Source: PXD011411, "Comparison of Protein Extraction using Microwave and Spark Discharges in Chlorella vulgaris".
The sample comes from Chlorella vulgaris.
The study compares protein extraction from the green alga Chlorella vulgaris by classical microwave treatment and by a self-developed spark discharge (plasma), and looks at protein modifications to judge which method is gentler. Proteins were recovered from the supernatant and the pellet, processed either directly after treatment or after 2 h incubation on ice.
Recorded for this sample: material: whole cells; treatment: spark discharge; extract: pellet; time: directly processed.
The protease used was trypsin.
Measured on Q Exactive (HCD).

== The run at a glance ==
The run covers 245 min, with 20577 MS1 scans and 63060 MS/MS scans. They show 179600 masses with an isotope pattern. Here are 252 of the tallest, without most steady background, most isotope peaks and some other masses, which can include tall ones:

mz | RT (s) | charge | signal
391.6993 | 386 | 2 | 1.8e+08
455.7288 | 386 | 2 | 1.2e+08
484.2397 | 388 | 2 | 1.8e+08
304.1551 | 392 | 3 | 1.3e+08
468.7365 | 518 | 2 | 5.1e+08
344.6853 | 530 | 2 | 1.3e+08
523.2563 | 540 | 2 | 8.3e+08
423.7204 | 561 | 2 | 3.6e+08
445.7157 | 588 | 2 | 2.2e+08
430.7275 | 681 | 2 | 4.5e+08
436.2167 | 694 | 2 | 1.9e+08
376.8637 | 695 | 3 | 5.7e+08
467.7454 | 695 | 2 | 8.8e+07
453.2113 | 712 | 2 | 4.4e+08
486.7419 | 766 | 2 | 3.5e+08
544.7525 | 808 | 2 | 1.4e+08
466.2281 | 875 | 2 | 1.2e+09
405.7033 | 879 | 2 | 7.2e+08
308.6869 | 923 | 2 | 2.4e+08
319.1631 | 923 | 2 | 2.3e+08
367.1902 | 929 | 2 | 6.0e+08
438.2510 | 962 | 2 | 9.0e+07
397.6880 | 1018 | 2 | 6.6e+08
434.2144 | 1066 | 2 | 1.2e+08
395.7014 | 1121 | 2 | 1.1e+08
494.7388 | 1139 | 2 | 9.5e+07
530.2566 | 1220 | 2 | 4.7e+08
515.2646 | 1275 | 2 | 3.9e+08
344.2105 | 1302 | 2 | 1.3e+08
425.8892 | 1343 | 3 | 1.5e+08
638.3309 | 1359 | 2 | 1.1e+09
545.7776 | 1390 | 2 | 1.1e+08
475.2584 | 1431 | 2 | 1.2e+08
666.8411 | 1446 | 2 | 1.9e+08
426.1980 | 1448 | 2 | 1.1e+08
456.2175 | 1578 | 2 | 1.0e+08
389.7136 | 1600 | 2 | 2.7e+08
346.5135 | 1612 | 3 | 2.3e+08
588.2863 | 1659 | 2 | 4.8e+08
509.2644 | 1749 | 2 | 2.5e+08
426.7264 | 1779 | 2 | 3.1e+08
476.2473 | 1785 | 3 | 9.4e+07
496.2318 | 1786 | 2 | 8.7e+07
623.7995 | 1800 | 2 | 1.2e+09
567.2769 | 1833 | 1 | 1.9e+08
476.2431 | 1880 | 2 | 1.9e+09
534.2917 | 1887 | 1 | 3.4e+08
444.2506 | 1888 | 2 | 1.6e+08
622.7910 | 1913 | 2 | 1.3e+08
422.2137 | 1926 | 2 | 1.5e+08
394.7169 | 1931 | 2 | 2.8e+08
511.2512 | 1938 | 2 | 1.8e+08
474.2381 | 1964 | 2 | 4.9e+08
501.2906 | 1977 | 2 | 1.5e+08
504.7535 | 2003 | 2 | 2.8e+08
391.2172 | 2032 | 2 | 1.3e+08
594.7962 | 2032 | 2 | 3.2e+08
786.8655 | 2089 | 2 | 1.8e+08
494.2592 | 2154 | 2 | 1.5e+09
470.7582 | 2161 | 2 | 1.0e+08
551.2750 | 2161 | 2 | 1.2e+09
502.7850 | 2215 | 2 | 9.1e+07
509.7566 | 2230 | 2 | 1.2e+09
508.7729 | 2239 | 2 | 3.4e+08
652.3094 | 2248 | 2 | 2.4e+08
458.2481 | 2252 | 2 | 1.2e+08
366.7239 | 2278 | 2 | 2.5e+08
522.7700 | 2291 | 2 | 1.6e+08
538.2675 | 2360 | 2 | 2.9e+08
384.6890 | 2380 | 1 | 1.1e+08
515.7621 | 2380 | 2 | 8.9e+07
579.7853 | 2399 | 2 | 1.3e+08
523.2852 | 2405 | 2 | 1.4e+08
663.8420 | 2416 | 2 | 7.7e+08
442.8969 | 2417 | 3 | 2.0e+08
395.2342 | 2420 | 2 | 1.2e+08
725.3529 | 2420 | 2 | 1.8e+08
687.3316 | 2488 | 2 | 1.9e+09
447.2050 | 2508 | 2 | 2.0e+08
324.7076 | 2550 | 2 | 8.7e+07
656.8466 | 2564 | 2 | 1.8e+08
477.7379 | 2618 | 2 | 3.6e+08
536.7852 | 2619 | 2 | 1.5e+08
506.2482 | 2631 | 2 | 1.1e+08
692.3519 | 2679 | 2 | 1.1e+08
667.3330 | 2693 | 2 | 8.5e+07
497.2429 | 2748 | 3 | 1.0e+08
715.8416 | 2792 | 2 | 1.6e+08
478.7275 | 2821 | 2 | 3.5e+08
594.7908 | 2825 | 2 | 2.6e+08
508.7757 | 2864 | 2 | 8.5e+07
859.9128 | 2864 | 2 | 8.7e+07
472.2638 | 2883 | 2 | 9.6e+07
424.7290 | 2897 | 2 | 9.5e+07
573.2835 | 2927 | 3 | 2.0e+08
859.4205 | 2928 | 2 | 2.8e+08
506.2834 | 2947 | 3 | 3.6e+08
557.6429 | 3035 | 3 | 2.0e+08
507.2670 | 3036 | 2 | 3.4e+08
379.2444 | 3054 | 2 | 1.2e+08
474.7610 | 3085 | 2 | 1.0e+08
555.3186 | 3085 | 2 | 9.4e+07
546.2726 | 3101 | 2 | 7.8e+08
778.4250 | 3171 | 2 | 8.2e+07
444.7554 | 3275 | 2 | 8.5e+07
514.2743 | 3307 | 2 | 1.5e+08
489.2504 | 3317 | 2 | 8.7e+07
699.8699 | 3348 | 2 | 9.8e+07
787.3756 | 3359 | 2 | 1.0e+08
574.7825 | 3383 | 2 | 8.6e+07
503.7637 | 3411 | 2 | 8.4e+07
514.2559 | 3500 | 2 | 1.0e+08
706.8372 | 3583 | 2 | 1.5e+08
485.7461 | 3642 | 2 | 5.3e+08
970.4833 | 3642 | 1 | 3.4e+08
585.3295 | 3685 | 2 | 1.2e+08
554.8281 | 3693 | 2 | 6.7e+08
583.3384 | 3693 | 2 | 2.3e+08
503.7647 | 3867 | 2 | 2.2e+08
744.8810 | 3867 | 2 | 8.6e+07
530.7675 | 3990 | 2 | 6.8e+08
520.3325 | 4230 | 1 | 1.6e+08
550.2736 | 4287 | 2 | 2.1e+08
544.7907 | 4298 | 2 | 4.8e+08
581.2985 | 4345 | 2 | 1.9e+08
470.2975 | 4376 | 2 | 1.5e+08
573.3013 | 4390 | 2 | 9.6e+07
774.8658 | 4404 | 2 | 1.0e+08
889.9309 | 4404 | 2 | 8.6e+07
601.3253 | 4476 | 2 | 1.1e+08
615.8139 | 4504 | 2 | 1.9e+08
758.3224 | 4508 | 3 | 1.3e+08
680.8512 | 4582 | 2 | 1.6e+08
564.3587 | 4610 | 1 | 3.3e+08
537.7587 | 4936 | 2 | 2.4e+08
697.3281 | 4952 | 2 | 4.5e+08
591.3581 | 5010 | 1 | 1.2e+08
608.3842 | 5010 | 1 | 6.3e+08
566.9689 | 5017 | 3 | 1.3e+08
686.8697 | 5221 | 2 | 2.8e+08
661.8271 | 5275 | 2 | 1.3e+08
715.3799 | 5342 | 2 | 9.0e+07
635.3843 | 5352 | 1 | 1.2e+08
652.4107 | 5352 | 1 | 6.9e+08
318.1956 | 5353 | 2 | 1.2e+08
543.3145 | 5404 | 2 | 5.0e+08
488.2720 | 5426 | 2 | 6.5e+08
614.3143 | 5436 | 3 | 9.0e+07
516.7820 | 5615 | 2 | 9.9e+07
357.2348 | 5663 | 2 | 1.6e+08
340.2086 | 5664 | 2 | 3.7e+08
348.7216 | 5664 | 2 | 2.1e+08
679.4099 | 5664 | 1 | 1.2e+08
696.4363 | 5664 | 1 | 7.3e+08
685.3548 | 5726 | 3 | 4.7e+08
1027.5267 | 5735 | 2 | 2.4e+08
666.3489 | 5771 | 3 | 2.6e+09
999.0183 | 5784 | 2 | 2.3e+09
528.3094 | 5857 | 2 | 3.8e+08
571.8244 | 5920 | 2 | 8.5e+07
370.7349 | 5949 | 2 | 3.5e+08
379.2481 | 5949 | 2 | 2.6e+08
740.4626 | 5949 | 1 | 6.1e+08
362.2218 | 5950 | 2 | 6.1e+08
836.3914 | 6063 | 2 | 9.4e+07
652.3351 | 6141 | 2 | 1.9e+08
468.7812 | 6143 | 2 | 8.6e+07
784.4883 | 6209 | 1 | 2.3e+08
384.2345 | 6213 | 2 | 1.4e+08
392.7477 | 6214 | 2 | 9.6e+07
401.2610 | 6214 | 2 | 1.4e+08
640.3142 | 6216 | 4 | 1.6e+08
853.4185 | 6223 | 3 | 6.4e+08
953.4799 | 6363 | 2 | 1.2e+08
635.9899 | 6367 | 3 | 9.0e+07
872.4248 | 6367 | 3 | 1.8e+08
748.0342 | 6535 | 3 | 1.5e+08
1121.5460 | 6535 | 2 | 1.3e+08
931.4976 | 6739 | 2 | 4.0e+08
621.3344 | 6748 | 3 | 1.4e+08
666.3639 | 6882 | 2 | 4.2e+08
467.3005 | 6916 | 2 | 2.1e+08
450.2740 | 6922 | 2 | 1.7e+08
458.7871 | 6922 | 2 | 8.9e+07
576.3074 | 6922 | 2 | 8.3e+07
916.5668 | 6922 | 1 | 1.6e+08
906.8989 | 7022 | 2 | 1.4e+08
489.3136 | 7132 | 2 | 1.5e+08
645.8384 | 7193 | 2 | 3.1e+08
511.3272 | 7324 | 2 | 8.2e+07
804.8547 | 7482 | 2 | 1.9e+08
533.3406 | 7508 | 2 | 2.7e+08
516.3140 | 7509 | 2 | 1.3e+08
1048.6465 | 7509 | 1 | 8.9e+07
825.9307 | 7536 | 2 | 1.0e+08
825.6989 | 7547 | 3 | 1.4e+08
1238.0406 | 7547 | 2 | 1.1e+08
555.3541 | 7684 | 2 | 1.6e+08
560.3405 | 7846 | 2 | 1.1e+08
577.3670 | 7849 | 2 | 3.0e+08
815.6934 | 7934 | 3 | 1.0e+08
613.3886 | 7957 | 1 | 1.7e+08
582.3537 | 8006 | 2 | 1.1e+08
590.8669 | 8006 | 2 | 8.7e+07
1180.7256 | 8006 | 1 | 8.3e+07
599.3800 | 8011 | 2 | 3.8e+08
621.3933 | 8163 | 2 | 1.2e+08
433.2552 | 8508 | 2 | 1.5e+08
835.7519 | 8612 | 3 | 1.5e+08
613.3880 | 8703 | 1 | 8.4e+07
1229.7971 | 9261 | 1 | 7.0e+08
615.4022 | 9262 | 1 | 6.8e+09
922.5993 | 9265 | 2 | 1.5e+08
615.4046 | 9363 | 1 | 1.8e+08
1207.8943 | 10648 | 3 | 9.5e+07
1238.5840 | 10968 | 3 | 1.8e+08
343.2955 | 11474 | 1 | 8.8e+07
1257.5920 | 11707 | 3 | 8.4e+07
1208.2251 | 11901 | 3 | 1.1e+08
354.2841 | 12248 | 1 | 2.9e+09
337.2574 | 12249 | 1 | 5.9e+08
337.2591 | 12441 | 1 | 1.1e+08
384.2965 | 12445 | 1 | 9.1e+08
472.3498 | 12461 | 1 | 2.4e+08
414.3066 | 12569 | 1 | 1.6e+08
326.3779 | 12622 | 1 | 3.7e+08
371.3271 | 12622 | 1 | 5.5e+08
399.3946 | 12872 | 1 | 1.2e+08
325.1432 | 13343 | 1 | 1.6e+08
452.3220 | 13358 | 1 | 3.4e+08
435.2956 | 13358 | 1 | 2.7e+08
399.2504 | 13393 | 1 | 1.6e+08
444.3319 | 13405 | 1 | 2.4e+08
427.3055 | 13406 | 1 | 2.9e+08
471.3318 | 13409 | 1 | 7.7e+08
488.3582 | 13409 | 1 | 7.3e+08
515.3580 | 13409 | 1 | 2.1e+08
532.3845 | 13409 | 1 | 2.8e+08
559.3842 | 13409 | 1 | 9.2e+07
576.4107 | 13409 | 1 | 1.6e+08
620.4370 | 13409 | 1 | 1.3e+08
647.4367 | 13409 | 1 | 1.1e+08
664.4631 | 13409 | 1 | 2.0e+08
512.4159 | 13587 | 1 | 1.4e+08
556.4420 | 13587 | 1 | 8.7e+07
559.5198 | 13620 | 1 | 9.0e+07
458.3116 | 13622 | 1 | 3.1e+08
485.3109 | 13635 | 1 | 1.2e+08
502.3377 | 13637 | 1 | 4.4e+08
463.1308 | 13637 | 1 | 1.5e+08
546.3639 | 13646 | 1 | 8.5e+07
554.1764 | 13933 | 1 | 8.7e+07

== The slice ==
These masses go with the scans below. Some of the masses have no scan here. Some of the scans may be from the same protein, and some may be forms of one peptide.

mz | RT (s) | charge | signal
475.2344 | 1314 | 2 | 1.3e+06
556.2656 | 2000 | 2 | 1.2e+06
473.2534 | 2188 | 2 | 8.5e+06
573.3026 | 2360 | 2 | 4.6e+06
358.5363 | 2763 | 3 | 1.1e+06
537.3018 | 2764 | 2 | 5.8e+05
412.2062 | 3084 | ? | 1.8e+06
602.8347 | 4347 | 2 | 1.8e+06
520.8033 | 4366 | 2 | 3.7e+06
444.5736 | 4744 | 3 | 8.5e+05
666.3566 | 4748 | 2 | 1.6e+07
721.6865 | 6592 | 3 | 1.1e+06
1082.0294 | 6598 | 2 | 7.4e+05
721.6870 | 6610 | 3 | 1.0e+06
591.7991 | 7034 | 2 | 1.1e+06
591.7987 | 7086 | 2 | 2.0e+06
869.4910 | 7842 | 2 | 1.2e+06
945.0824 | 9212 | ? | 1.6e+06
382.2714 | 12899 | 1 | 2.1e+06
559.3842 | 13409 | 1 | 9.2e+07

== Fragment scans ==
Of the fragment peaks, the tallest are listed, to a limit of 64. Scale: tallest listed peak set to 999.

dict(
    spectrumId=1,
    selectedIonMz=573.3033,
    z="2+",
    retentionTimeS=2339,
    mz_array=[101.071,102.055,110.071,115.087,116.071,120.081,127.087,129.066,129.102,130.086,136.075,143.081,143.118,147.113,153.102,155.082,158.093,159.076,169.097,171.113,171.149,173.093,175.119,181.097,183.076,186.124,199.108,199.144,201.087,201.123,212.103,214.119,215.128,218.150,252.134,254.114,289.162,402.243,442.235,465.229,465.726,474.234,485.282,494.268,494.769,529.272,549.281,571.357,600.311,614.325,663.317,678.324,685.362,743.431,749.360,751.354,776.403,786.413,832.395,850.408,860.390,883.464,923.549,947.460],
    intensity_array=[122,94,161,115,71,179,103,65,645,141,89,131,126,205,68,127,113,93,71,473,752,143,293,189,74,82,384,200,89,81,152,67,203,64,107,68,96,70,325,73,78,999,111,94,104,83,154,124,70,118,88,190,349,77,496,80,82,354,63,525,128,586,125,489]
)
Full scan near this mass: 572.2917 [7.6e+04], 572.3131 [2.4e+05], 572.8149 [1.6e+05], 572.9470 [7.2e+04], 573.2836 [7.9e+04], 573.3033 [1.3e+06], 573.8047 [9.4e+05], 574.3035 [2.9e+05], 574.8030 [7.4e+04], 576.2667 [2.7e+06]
Ranked matches:
#1 VVPTAEM(ox)LNR: confident, 99%
Protein: Plasma membrane ATPase (D9Q98_007739, A0A9D4THE2)
Assignments: Imm-E at 102.055, y1-NH3 at 158.093, a2 at 171.149, y1 at 175.119, b2 at 199.144, y2 at 289.162, y3 at 402.243, y8-CH4SO++ at 442.235, y8-H2O++ at 465.229, y8++ at 474.234, y4-CH4SO at 485.282, y4 at 549.281, y5-CH4SO at 614.325, y5 at 678.324, y6-CH4SO at 685.362, y6 at 749.360, y7-CH4SO at 786.413, y7-H2O at 832.395, y7 at 850.408, y8-CH4SO at 883.464, y8 at 947.460

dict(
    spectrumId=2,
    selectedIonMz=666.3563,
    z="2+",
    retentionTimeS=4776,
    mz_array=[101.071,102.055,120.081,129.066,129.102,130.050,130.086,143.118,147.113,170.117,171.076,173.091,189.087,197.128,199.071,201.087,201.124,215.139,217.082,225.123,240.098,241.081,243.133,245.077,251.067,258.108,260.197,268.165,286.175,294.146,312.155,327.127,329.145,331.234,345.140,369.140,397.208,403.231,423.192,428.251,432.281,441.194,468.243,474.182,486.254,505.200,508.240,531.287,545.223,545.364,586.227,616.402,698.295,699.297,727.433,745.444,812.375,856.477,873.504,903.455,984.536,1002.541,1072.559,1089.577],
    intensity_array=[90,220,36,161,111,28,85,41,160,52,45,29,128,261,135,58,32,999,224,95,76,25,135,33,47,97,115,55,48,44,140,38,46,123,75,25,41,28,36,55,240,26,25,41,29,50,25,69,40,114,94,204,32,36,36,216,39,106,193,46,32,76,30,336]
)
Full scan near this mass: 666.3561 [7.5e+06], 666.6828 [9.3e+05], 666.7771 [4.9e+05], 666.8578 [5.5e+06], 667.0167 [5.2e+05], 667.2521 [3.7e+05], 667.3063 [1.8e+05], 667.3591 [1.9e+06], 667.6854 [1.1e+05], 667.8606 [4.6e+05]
Ranked matches:
#1 EISEQEALTALK: confident, 99%
Protein: Plasma membrane ATPase (D9Q98_007739, A0A9D4THE2)
Assignments: Imm-Q at 101.071, a1 at 102.055, y1-H2O at 129.102, y1-NH3 at 130.086, y1 at 147.113, internal-TA at 173.091, internal-SE-CO at 189.087, internal-SE-H2O at 199.071, internal-EA at 201.087, internal-IS at 201.124, a2 at 215.139, internal-SE at 217.082, b2-H2O at 225.123, internal-EQ-H2O at 240.098, b2 at 243.133, internal-EQ at 258.108, y2 at 260.197, internal-ALT-H2O at 268.165, internal-ALT at 286.175, b3-H2O at 312.155, internal-SEQ-H2O at 327.127, internal-QEA at 329.145, y3 at 331.234, internal-SEQ at 345.140, y8-H2O++ at 428.251, y4 at 432.281, b4-H2O at 441.194, internal-SEQE at 474.182, y5 at 545.364, y6 at 616.402, b6-H2O at 698.295, y7-H2O at 727.433, y7 at 745.444, y8-NH3 at 856.477, y8 at 873.504, y9-H2O at 984.536, y9 at 1002.541, y10-NH3 at 1072.559, y10 at 1089.577

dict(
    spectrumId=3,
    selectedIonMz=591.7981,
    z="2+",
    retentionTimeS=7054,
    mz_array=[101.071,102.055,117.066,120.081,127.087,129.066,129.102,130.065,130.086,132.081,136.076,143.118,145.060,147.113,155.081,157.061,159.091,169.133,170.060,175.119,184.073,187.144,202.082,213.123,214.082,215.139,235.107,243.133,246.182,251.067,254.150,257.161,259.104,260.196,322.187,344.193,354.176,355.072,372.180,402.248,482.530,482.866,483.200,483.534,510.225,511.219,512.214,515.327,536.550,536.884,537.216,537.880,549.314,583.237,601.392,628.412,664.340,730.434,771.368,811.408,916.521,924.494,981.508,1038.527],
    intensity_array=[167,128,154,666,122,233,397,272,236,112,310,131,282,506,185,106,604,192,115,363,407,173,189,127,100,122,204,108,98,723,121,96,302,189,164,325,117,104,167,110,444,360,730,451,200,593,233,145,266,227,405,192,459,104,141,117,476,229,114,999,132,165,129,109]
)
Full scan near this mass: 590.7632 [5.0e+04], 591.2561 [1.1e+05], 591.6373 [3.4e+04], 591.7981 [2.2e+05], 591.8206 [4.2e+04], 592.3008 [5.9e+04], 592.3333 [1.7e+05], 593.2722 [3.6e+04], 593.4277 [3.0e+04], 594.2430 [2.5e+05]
Ranked matches:
#1 SGGGLFDNIFR: confident, 99%
Protein: Plasma membrane ATPase (D9Q98_007739, A0A9D4THE2)
Assignments: a2 at 117.066, Imm-F at 120.081, b2 at 145.060, y1 at 175.119, b3-H2O at 184.073, b3 at 202.082, b4 at 259.104, y2 at 322.187, b5-H2O at 354.176, y4 at 549.314, y5 at 664.340, y6 at 811.408, y7 at 924.494, y8 at 981.508, y9 at 1038.527

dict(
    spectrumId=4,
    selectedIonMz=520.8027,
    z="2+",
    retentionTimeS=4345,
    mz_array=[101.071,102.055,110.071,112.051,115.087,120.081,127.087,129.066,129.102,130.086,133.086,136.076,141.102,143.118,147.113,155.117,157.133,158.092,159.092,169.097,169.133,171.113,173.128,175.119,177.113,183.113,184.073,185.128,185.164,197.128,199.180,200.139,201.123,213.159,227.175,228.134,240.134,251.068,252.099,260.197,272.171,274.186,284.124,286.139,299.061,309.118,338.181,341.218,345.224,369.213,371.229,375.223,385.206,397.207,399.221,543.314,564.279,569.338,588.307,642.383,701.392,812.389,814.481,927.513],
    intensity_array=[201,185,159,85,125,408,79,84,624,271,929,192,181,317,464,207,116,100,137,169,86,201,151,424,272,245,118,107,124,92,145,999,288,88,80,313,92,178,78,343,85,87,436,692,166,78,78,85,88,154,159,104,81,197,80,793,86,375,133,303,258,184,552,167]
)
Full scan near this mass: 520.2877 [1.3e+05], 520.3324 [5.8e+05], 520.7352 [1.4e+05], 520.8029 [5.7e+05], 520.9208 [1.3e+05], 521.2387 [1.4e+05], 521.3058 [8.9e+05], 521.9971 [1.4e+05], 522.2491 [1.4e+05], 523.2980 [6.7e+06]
Ranked matches:
#1 LGDIVPADIK: confident, 99%
Protein: Plasma membrane ATPase (D9Q98_007739, A0A9D4THE2)
Assignments: y1-H2O at 129.102, y1-NH3 at 130.086, a2 at 143.118, y1 at 147.113, b2 at 171.113, y2 at 260.197, internal-PAD at 284.124, b3 at 286.139, a4 at 371.229, y3 at 375.223, internal-GDIV at 385.206, internal-PADI at 397.207, b4 at 399.221, y5 at 543.314, y6 at 642.383, y9 at 927.513

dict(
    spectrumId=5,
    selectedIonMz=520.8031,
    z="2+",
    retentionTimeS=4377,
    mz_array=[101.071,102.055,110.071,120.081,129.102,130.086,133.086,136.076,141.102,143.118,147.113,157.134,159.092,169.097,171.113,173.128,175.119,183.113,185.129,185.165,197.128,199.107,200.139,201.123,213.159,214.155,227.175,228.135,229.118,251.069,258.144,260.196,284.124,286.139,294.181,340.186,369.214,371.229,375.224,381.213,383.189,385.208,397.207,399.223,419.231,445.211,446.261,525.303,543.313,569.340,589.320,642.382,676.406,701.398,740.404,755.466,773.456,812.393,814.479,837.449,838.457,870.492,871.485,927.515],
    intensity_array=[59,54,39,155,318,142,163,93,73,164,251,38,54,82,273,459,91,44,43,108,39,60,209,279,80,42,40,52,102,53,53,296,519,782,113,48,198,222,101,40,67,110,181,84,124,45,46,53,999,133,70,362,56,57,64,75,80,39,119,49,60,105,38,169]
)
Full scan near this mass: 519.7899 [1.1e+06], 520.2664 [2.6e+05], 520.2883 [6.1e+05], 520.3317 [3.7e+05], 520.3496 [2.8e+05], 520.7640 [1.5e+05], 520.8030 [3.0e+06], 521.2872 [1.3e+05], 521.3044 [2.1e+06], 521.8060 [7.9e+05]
Same precursor as scan 4. Shared peaks include that scan's b3, b4, y1, y2, y3, y5, y6 and y9.
Ranked matches:
#1 LGDIVPADIK: confident, 99%
Protein: Plasma membrane ATPase (D9Q98_007739, A0A9D4THE2)
Assignments: y1-H2O at 129.102, y1-NH3 at 130.086, internal-PA-CO at 141.102, a2 at 143.118, y1 at 147.113, internal-PA at 169.097, b2 at 171.113, internal-IV-CO at 185.165, internal-VP at 197.128, internal-DI-CO at 201.123, internal-IV at 213.159, internal-DI at 229.118, a3 at 258.144, y2 at 260.196, internal-PAD at 284.124, b3 at 286.139, a4 at 371.229, y3 at 375.224, b4-H2O at 381.213, internal-VPAD at 383.189, internal-GDIV at 385.208, internal-PADI at 397.207, b4 at 399.223, y4 at 446.261, y5-H2O at 525.303, y5 at 543.313, y6 at 642.382, y7 at 755.466, y8 at 870.492, y9 at 927.515

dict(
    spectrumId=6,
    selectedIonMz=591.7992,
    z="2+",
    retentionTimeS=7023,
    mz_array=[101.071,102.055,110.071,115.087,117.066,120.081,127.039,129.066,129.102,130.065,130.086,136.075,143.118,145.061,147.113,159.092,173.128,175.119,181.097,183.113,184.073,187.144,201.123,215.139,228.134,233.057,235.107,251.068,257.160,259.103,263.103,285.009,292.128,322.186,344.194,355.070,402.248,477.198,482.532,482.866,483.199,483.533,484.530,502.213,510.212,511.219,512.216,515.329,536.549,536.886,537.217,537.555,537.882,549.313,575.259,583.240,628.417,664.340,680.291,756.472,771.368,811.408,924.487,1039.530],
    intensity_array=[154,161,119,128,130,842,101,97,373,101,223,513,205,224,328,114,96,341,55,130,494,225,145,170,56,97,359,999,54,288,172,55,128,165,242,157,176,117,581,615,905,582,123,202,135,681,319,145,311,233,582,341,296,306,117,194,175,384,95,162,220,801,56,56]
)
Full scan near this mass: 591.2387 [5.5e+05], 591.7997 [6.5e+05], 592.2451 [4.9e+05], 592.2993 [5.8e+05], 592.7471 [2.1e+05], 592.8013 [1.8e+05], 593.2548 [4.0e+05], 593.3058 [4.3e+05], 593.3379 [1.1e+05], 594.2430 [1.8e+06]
The same precursor as scan 3. Shared peaks include that scan's b2, b4, y1, y2, y4, y5, y6 and y7.
Ranked matches:
#1 SGGGLFDNIFR: confident, 99%
Protein: Plasma membrane ATPase (D9Q98_007739, A0A9D4THE2)
Assignments: a2 at 117.066, Imm-F at 120.081, b2 at 145.061, y1 at 175.119, b3-H2O at 184.073, internal-GGL at 228.134, b4 at 259.103, y2 at 322.186, y4 at 549.313, y5 at 664.340, y6 at 811.408, y7 at 924.487

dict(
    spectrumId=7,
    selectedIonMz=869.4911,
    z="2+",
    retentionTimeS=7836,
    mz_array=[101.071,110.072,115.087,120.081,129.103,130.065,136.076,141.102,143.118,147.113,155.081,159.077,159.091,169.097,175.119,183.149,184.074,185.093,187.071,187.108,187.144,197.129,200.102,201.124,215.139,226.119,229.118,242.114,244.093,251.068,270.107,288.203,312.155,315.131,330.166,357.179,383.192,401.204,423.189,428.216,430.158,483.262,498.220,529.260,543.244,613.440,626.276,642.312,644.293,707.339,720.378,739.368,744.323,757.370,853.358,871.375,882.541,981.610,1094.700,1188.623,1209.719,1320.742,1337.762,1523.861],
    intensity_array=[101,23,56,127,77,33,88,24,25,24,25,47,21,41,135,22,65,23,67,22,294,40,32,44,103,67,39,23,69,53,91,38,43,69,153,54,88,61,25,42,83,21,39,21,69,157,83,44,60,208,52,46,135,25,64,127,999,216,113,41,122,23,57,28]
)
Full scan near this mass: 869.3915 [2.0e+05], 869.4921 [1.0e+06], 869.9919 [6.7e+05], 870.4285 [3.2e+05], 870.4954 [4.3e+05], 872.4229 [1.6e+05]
Ranked matches:
#1 TIDAQDLVPGDIVIIR: confident, 99%
Protein: Plasma membrane ATPase (D9Q98_007739, A0A9D4THE2)
Assignments: Imm-Q at 101.071, internal-PG at 155.081, internal-DA-CO at 159.077, y1 at 175.119, internal-DA at 187.071, a2 at 187.144, b2-H2O at 197.129, internal-AQ at 200.102, internal-ID-CO at 201.124, b2 at 215.139, internal-ID at 229.118, internal-QD at 244.093, internal-PGD at 270.107, y2 at 288.203, b3-H2O at 312.155, internal-DAQ at 315.131, b3 at 330.166, internal-QDL at 357.179, b4-H2O at 383.192, b4 at 401.204, internal-IDAQ at 428.216, internal-DAQD at 430.158, b5 at 529.260, y5 at 613.440, b6-H2O at 626.276, b6 at 644.293, b7-H2O at 739.368, b7 at 757.370, y8 at 882.541, y9 at 981.610, y10 at 1094.700, y11 at 1209.719, y12-NH3 at 1320.742

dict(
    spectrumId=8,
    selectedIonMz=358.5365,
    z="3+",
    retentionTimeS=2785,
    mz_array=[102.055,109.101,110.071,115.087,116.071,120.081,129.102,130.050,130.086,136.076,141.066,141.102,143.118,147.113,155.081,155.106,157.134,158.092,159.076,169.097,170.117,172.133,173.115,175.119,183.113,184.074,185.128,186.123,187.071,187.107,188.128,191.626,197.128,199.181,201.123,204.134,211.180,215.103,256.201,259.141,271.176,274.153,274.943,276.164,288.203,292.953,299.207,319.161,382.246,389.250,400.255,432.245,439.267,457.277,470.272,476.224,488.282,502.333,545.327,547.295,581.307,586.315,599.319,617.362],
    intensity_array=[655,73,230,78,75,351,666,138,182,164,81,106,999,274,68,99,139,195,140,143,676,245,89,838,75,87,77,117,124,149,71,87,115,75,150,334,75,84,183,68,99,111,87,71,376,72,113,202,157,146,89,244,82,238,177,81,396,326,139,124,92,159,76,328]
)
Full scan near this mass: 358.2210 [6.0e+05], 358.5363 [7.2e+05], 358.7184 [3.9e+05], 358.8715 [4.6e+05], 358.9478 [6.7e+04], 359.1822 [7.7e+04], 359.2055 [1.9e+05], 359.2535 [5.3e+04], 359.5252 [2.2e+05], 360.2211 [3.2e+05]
Ranked matches:
#1 KGLTGEEAIR: confident, 98%
Protein: Plasma membrane ATPase (D9Q98_007739, A0A9D4THE2)
Assignments: Imm-E at 102.055, b3-H2O++ at 141.102, y1-NH3 at 158.092, b2-NH3 at 169.097, y1 at 175.119, b2 at 186.123, b4-H2O++ at 191.626, y2-NH3 at 271.176, y2 at 288.203, b3 at 299.207, b4-H2O at 382.246, b4 at 400.255, b5-H2O at 439.267, b5 at 457.277, y4-H2O at 470.272, y4 at 488.282, b6 at 586.315, y5-H2O at 599.319

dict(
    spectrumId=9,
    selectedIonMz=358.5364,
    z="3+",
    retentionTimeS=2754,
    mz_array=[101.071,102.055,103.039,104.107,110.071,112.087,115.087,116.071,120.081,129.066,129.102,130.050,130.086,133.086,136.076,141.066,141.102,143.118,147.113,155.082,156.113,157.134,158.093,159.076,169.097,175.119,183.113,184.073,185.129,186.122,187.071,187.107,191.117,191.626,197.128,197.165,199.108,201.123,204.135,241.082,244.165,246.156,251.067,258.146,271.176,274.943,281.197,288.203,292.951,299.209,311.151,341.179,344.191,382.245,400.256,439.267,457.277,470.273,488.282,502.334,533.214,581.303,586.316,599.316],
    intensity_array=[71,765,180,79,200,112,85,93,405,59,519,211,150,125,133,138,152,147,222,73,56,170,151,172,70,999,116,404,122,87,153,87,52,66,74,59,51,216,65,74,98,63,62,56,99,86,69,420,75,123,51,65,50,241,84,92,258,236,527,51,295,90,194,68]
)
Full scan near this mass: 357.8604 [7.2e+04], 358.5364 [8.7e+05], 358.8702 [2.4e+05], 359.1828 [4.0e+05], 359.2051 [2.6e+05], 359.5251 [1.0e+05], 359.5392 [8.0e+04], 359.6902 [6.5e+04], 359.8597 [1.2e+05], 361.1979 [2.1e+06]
The same precursor as scan 8. Shared peaks include scan 8's b2, b3, b4, b5, b6, y1, y2 and y4.
Ranked matches:
#1 KGLTGEEAIR: confident, 98%
Protein: Plasma membrane ATPase (D9Q98_007739, A0A9D4THE2)
Assignments: Imm-E at 102.055, Imm-R-NH3 at 112.087, b3-H2O++ at 141.102, y1-NH3 at 158.093, b2-NH3 at 169.097, y1 at 175.119, b2 at 186.122, b4-H2O++ at 191.626, y2-NH3 at 271.176, b3-H2O at 281.197, y2 at 288.203, b3 at 299.209, b4-H2O at 382.245, b4 at 400.256, b5-H2O at 439.267, b5 at 457.277, y4-H2O at 470.273, y4 at 488.282, b6 at 586.316, y5-H2O at 599.316

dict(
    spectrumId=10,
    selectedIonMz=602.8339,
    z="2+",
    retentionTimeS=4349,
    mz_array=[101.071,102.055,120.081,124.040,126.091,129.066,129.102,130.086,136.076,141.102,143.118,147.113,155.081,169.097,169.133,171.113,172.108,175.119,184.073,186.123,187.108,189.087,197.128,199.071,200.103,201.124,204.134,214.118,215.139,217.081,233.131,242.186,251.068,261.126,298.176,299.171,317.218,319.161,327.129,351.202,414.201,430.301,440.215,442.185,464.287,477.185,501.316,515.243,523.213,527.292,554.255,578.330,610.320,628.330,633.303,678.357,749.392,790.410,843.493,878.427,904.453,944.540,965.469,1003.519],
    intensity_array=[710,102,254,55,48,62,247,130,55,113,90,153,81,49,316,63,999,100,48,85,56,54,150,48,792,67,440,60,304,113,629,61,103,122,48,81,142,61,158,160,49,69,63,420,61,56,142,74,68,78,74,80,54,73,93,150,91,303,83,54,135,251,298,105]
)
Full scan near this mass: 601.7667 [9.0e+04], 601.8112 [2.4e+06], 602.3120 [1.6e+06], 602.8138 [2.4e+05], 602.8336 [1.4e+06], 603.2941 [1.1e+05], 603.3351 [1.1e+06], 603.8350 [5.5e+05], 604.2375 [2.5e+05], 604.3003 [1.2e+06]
Ranked matches:
#1 M(ox)ITGDQLLIGK: confident, 99%
Protein: Plasma membrane ATPase (D9Q98_007739, A0A9D4THE2)
Assignments: Imm-Q at 101.071, y1-H2O at 129.102, y1-NH3 at 130.086, y1 at 147.113, y2-H2O at 186.123, y2-NH3 at 187.108, b2-CH4SO at 197.128, y2 at 204.134, a2 at 233.131, b2 at 261.126, b3-CH4SO at 298.176, y3 at 317.218, internal-GDQL at 414.201, y4 at 430.301, y8 at 843.493, y9 at 944.540

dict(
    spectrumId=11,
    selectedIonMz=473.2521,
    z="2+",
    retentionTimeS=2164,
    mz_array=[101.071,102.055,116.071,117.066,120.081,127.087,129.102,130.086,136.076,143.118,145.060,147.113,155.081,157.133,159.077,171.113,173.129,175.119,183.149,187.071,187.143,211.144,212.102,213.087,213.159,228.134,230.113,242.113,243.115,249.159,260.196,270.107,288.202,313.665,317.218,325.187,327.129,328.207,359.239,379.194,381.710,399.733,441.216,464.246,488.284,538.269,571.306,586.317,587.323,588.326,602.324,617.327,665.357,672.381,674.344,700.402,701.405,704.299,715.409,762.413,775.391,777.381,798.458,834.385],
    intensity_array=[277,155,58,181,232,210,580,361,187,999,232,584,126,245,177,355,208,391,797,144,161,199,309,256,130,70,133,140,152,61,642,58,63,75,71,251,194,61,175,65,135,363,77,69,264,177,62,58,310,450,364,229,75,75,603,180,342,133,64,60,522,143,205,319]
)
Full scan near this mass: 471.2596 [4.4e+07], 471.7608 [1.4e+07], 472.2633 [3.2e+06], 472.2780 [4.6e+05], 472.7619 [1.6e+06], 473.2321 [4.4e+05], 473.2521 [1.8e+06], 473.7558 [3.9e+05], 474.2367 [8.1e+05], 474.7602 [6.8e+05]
Against scan 9, the neutral mass is about 128.10 Da lighter. The peaks in common include that scan's y1, y2 and y4. Shifted by that mass: scan 9's b3 to 171.113 (b2 here).
Ranked matches:
#1 GLTGEEAIR: confident, 99%
Protein: Plasma membrane ATPase (D9Q98_007739, A0A9D4THE2)
Assignments: Imm-E at 102.055, a2 at 143.118, b2 at 171.113, y1 at 175.119, y2 at 288.202, y3 at 359.239, y7-H2O++ at 379.194, parent-H2O++ at 464.246, y4 at 488.284, y5 at 617.327, y6 at 674.344, y7 at 775.391

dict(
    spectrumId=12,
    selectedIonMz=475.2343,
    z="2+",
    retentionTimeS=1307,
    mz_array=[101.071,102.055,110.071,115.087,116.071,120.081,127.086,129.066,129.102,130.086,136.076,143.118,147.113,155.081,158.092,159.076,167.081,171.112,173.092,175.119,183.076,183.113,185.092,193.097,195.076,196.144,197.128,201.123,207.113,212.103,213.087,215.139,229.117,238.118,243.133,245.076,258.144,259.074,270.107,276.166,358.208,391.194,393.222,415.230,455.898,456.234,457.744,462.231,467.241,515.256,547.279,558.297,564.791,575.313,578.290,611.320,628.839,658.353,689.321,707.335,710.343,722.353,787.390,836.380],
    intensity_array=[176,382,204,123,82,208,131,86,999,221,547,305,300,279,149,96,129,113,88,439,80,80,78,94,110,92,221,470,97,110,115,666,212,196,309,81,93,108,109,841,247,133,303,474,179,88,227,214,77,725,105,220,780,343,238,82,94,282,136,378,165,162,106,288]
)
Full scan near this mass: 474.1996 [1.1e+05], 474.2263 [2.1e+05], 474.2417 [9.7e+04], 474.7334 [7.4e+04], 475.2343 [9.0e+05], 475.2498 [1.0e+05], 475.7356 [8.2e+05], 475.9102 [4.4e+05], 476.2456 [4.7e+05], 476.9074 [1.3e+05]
Ranked matches:
#1 LEEYGPNK: confident, 99%
Protein: Plasma membrane ATPase (D9Q98_007739, A0A9D4THE2)
Assignments: Imm-E at 102.055, y1-H2O at 129.102, y1-NH3 at 130.086, Imm-Y at 136.076, y1 at 147.113, a2 at 215.139, b2 at 243.133, y3 at 358.208, y4 at 415.230, y5 at 578.290, b6 at 689.321, y6 at 707.335, y7 at 836.380
Likely co-fragmented peptide: VEM(ox)LADTR, 2+, precursor 475.73. Ions: y1 at 175.119, b2 at 229.117, y2 at 276.166, y3 at 391.194, y4 at 462.231, y5 at 575.313, y6 at 722.353

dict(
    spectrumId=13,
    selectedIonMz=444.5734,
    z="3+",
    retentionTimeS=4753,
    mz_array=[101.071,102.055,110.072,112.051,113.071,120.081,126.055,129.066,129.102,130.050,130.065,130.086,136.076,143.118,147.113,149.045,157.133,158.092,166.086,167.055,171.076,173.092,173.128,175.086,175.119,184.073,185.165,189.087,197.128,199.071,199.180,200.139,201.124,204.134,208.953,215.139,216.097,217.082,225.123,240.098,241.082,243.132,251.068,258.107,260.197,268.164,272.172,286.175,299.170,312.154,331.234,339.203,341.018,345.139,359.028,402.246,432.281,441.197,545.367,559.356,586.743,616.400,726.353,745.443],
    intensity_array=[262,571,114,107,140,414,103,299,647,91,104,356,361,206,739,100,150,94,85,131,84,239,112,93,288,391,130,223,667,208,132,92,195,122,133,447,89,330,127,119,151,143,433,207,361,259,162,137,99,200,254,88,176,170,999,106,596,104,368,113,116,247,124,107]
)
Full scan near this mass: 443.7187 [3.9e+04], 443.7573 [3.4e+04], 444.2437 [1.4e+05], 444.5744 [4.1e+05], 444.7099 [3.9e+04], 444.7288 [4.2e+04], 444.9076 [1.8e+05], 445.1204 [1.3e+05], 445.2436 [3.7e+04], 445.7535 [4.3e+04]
Same neutral mass as scan 2, at another charge and at about the same time. Recurring here: that scan's b2, y1, y2, y3, y4, y5, y6 and y7.
Ranked matches:
#1 EISEQEALTALK: confident, 99%
Protein: Plasma membrane ATPase (D9Q98_007739, A0A9D4THE2)
Assignments: Imm-Q at 101.071, a1 at 102.055, y1-H2O at 129.102, y1-NH3 at 130.086, y1 at 147.113, a2 at 215.139, b2-H2O at 225.123, b2 at 243.132, y2 at 260.197, internal-ALT-H2O at 268.164, internal-ALT at 286.175, b3-H2O at 312.154, y3 at 331.234, internal-SEQ at 345.139, y4 at 432.281, b4-H2O at 441.197, y5 at 545.367, y6 at 616.400, y7 at 745.443

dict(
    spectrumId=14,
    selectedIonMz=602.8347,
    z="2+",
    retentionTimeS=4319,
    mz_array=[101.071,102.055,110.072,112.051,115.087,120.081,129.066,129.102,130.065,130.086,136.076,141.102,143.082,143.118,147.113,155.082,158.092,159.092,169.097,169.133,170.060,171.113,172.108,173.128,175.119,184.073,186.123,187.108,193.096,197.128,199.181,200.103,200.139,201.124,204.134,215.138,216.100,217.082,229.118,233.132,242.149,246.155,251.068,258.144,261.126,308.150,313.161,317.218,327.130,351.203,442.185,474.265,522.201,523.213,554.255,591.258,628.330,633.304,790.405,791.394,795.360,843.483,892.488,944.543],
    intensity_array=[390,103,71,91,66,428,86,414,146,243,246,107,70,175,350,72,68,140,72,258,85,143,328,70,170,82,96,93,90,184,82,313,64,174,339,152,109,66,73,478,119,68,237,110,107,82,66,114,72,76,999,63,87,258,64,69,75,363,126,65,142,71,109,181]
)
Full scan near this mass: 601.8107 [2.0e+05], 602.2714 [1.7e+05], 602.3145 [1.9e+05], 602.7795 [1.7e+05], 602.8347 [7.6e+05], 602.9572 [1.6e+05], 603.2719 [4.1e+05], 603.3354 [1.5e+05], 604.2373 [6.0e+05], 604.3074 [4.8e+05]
Same precursor as scan 10. Shared peaks include scan 10's b2, y1, y2, y3 and y9.
Ranked matches:
#1 M(ox)ITGDQLLIGK: confident, 99%
Protein: Plasma membrane ATPase (D9Q98_007739, A0A9D4THE2)
Assignments: Imm-Q at 101.071, y1-H2O at 129.102, y1-NH3 at 130.086, y1 at 147.113, y2-H2O at 186.123, y2-NH3 at 187.108, b2-CH4SO at 197.128, y2 at 204.134, a2 at 233.132, b2 at 261.126, y3 at 317.218, y9 at 944.543

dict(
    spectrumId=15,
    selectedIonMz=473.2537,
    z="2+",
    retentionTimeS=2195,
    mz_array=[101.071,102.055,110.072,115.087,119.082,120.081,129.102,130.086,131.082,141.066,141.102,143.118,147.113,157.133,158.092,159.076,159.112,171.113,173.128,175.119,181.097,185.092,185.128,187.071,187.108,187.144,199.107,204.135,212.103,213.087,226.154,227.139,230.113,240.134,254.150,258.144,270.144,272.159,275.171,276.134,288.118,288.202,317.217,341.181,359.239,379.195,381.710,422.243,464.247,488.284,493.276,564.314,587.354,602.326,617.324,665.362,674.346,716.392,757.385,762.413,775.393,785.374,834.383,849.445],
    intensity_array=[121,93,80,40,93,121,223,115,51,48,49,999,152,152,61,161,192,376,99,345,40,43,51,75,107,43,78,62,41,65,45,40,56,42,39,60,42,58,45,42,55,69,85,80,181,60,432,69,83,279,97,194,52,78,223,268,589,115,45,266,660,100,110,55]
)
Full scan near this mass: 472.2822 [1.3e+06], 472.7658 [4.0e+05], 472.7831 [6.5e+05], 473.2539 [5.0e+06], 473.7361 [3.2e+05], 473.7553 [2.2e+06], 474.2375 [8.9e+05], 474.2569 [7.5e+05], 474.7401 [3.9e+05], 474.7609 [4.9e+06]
Same precursor as scan 11. The peaks in common include that scan's b2, y1, y2, y3, y4, y5, y6 and y7.
Ranked matches:
#1 GLTGEEAIR: confident, 99%
Protein: Plasma membrane ATPase (D9Q98_007739, A0A9D4THE2)
Assignments: Imm-E at 102.055, internal-TG-CO at 131.082, internal-TG-H2O at 141.066, a2 at 143.118, internal-AI-CO at 157.133, y1-NH3 at 158.092, internal-TG at 159.076, b2 at 171.113, y1 at 175.119, internal-AI at 185.128, internal-GE at 187.071, b3-H2O at 254.150, b3 at 272.159, internal-TGE at 288.118, y2 at 288.202, y3 at 359.239, y7-H2O++ at 379.195, parent-H2O++ at 464.247, y4 at 488.284, y5 at 617.324, y6 at 674.346, y7-H2O at 757.385, y7 at 775.393

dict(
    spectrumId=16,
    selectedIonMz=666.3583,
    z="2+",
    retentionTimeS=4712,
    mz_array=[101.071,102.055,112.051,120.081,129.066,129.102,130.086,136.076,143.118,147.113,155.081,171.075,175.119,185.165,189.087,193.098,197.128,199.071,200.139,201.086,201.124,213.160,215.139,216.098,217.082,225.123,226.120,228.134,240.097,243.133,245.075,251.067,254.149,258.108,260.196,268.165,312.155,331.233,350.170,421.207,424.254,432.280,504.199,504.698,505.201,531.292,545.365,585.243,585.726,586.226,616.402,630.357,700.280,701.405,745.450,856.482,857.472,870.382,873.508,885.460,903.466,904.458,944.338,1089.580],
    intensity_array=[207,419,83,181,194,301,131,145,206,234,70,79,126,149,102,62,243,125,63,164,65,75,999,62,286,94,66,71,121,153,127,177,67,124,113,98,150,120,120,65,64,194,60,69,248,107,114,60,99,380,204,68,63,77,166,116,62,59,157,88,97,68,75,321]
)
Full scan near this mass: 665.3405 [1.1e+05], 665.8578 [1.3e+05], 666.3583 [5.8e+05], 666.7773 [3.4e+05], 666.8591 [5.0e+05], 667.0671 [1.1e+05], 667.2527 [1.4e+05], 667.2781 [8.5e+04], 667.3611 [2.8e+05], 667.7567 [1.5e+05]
The same neutral mass as scan 13, at another charge. Shared peaks include scan 13's b2, y1, y2, y3, y4, y5, y6 and y7.
Ranked matches:
#1 EISEQEALTALK: confident, 99%
Protein: Plasma membrane ATPase (D9Q98_007739, A0A9D4THE2)
Assignments: Imm-Q at 101.071, a1 at 102.055, y1-H2O at 129.102, y1-NH3 at 130.086, y1 at 147.113, a2 at 215.139, b2-H2O at 225.123, b2 at 243.133, y2 at 260.196, b3-H2O at 312.155, y3 at 331.233, y4 at 432.280, y5 at 545.365, y6 at 616.402, y7 at 745.450, y8-NH3 at 856.482, y8 at 873.508, y10 at 1089.580

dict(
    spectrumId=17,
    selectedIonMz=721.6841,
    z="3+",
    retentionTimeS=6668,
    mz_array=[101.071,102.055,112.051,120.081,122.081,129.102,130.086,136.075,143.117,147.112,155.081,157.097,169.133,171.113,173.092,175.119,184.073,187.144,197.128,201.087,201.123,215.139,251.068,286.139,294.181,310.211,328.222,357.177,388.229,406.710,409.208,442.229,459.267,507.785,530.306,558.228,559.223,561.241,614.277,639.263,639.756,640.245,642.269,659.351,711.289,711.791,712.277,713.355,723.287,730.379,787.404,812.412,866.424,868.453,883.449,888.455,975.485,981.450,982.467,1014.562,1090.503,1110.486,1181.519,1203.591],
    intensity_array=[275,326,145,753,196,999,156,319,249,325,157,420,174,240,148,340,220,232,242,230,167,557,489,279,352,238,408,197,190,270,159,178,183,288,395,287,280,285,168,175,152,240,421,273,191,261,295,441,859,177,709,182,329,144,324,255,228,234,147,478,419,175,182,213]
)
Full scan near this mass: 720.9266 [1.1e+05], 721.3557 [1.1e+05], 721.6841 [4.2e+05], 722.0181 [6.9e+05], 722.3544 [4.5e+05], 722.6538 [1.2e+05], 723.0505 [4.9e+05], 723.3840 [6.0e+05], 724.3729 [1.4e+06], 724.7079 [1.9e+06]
Ranked matches:
#1 (ac)-AGKDEAVVAVAEDGGTELDFK: confident, 99%
Protein: Plasma membrane ATPase (D9Q98_007739, A0A9D4THE2)
Assignments: Imm-E at 102.055, Imm-F at 120.081, y1-H2O at 129.102, y1-NH3 at 130.086, y1 at 147.112, y2 at 294.181, b7++ at 357.177, b8++ at 406.710, y3 at 409.208, b9++ at 442.229, b6 at 614.277, b8 at 812.412, y8 at 866.424, b9 at 883.449, y9 at 981.450, y10 at 1110.486, y11 at 1181.519

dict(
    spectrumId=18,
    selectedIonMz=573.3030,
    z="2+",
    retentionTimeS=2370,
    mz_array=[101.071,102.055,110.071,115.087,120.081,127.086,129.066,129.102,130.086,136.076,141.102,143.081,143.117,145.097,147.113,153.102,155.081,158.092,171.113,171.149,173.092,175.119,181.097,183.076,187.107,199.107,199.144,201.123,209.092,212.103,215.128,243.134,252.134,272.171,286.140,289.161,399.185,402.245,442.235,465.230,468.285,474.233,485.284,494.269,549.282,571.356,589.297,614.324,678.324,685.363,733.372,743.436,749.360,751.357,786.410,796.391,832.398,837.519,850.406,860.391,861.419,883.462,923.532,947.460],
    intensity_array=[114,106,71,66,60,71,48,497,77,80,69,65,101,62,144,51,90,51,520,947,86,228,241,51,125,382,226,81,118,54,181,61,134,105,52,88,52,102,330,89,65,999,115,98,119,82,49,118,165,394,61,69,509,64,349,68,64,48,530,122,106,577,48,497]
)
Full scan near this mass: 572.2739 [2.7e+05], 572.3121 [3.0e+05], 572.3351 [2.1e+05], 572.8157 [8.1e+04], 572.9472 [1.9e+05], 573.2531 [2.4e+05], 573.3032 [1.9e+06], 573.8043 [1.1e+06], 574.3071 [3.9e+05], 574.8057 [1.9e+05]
Same precursor as scan 1. The peaks in common include that scan's y2, y3, y4, y5, y6, y7, y8 and y8++.
Ranked matches:
#1 VVPTAEM(ox)LNR: confident, 99%
Protein: Plasma membrane ATPase (D9Q98_007739, A0A9D4THE2)
Assignments: Imm-E at 102.055, internal-TA-CO at 145.097, internal-TA-H2O at 155.081, y1-NH3 at 158.092, internal-PT-CO at 171.113, a2 at 171.149, internal-TA at 173.092, y1 at 175.119, internal-PT-H2O at 181.097, internal-PT at 199.107, b2 at 199.144, y2 at 289.161, internal-PTAE at 399.185, y3 at 402.245, y8-CH4SO++ at 442.235, y8-H2O++ at 465.230, b5 at 468.285, y8++ at 474.233, y4-CH4SO at 485.284, y4 at 549.282, y5-CH4SO at 614.324, y5 at 678.324, y6-CH4SO at 685.363, y6 at 749.360, y7-CH4SO at 786.410, y7-H2O at 832.398, y7 at 850.406, y8-CH4SO at 883.462, y8 at 947.460

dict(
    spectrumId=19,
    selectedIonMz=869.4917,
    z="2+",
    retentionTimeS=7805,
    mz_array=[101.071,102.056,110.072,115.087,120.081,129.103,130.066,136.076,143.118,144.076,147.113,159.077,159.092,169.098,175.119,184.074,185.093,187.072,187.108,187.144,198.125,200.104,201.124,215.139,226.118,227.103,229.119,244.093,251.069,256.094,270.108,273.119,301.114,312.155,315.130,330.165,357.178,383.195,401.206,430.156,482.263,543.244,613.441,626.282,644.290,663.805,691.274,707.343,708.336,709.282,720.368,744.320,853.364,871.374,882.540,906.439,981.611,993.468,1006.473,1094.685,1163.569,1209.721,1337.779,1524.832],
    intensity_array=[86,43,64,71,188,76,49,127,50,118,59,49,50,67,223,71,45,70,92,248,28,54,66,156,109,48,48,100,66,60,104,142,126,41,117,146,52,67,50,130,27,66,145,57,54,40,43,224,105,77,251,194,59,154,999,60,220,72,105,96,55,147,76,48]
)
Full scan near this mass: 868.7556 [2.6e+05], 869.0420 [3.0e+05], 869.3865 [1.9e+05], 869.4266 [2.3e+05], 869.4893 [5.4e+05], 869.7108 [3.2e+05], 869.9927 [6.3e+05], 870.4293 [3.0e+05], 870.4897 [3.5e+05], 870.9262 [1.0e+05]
Same precursor as scan 7. Shared peaks include that scan's b4, b6, y1, y5, y8, y9, y10 and y11.
Ranked matches:
#1 TIDAQDLVPGDIVIIR: confident, 99%
Protein: Plasma membrane ATPase (D9Q98_007739, A0A9D4THE2)
Assignments: Imm-Q at 101.071, y1 at 175.119, a2 at 187.144, b2 at 215.139, internal-PGD at 270.108, b3-H2O at 312.155, internal-DAQ at 315.130, b3 at 330.165, internal-QDL at 357.178, b4-H2O at 383.195, b4 at 401.206, internal-DAQD at 430.156, internal-PGDIV at 482.263, y5 at 613.441, b6-H2O at 626.282, b6 at 644.290, y8 at 882.540, y9 at 981.611, y10 at 1094.685, y11 at 1209.721, y12 at 1337.779

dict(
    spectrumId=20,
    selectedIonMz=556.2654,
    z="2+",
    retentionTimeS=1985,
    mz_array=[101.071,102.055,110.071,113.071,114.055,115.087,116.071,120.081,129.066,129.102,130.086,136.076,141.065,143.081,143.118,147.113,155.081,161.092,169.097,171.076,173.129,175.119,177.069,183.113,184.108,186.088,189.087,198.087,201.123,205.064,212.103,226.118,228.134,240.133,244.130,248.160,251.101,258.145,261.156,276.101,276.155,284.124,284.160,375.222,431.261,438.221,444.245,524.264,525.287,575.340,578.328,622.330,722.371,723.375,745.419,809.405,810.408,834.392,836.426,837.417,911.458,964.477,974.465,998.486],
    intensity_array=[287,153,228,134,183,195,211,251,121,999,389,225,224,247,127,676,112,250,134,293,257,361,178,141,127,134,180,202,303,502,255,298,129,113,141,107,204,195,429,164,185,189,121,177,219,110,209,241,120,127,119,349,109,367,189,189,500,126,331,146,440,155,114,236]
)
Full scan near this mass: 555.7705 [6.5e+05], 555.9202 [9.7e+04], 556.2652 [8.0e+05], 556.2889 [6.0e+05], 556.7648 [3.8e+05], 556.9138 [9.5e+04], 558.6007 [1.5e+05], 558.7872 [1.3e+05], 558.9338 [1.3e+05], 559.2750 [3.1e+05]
Ranked matches:
#1 M(ox)GAGSNFGINK: confident, 99%
Protein: Plasma membrane ATPase (D9Q98_007739, A0A9D4THE2)
Assignments: Imm-F at 120.081, y1-H2O at 129.102, y1-NH3 at 130.086, b2-CH4SO at 141.065, y1 at 147.113, a2 at 177.069, internal-GAG at 186.088, b2 at 205.064, b3-CH4SO at 212.103, y2-NH3 at 244.130, y2 at 261.156, b3 at 276.101, y4 at 431.261, parent-CH4SO++ at 524.264, y5 at 578.328, y8 at 836.426, y10 at 964.477
Likely co-fragmented peptide: LSTSTGQYVR, 2+, precursor 556.29. Ions: y1 at 175.119, b2 at 201.123, y5 at 622.330, y6 at 723.375, y7 at 810.408, y8 at 911.458, y9 at 998.486

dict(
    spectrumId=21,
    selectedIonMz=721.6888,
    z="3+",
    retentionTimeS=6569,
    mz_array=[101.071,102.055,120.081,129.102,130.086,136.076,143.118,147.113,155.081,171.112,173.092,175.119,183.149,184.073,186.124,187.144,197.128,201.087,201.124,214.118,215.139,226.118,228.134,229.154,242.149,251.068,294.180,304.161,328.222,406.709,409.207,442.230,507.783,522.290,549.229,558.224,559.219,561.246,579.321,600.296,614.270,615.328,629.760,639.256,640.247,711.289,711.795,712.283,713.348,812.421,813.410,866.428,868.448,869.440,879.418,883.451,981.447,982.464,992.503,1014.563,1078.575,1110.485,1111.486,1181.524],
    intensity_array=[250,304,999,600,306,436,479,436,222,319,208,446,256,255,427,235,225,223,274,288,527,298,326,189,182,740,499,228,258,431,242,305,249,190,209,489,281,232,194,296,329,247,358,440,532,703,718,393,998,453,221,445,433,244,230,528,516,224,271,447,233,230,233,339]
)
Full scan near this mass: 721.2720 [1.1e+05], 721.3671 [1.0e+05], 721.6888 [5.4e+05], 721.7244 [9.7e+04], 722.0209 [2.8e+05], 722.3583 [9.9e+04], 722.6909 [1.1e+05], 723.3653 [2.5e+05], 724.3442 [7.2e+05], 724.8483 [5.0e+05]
Same precursor as scan 17, but 2 min earlier. The peaks in common include that scan's b9++, y1, y2, y3, y8, y9, y10 and y11.
Ranked matches:
#1 (ac)-AGKDEAVVAVAEDGGTELDFK: confident, 99%
Protein: Plasma membrane ATPase (D9Q98_007739, A0A9D4THE2)
Assignments: Imm-E at 102.055, Imm-F at 120.081, y1-H2O at 129.102, y1-NH3 at 130.086, y1 at 147.113, internal-AVA at 242.149, y2 at 294.180, b8++ at 406.709, y3 at 409.207, b9++ at 442.230, y4 at 522.290, b6 at 614.270, b7 at 713.348, b8 at 812.421, y8 at 866.428, b9 at 883.451, y9 at 981.447, y10 at 1110.485, y10 iso1 at 1111.486, y11 at 1181.524

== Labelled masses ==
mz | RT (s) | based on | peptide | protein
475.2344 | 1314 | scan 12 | LEEYGPNK | Plasma membrane ATPase (A0A9D4THE2)
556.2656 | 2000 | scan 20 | M(ox)GAGSNFGINK | Plasma membrane ATPase (A0A9D4THE2)
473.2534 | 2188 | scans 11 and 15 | GLTGEEAIR | Plasma membrane ATPase (A0A9D4THE2)
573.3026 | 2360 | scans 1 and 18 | VVPTAEM(ox)LNR | Plasma membrane ATPase (A0A9D4THE2)
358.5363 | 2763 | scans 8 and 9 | KGLTGEEAIR | Plasma membrane ATPase (A0A9D4THE2)
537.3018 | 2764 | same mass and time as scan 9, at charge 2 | KGLTGEEAIR | Plasma membrane ATPase (A0A9D4THE2)
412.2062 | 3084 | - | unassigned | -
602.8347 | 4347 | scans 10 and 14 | M(ox)ITGDQLLIGK | Plasma membrane ATPase (A0A9D4THE2)
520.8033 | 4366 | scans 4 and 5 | LGDIVPADIK | Plasma membrane ATPase (A0A9D4THE2)
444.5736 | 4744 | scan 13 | EISEQEALTALK | Plasma membrane ATPase (A0A9D4THE2)
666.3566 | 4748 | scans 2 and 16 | EISEQEALTALK | Plasma membrane ATPase (A0A9D4THE2)
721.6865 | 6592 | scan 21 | (ac)-AGKDEAVVAVAEDGGTELDFK | Plasma membrane ATPase (A0A9D4THE2)
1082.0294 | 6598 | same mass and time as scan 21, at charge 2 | (ac)-AGKDEAVVAVAEDGGTELDFK | Plasma membrane ATPase (A0A9D4THE2)
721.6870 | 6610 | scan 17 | (ac)-AGKDEAVVAVAEDGGTELDFK | Plasma membrane ATPase (A0A9D4THE2)
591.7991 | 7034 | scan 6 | SGGGLFDNIFR | Plasma membrane ATPase (A0A9D4THE2)
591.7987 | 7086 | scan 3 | SGGGLFDNIFR | Plasma membrane ATPase (A0A9D4THE2)
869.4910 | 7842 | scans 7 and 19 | TIDAQDLVPGDIVIIR | Plasma membrane ATPase (A0A9D4THE2)
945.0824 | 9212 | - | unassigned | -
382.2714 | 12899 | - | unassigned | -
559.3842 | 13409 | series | probably a PEG-type polymer or detergent, one of a series 44.026 Da apart in neutral mass | -

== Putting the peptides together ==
- Scans 1, 2, 3, 4, 5, 6, 7, 8, 9, 10, 11, 12, 13, 14, 15, 16, 17, 18, 19, 20 and 21: 11 peptides of Plasma membrane ATPase (D9Q98_007739, A0A9D4THE2). These scans cover residues 2-34, 38-47, 49-56, 142-167, 527-537, 967-977, 983-993 and 1031-1040 of its 1047 residues.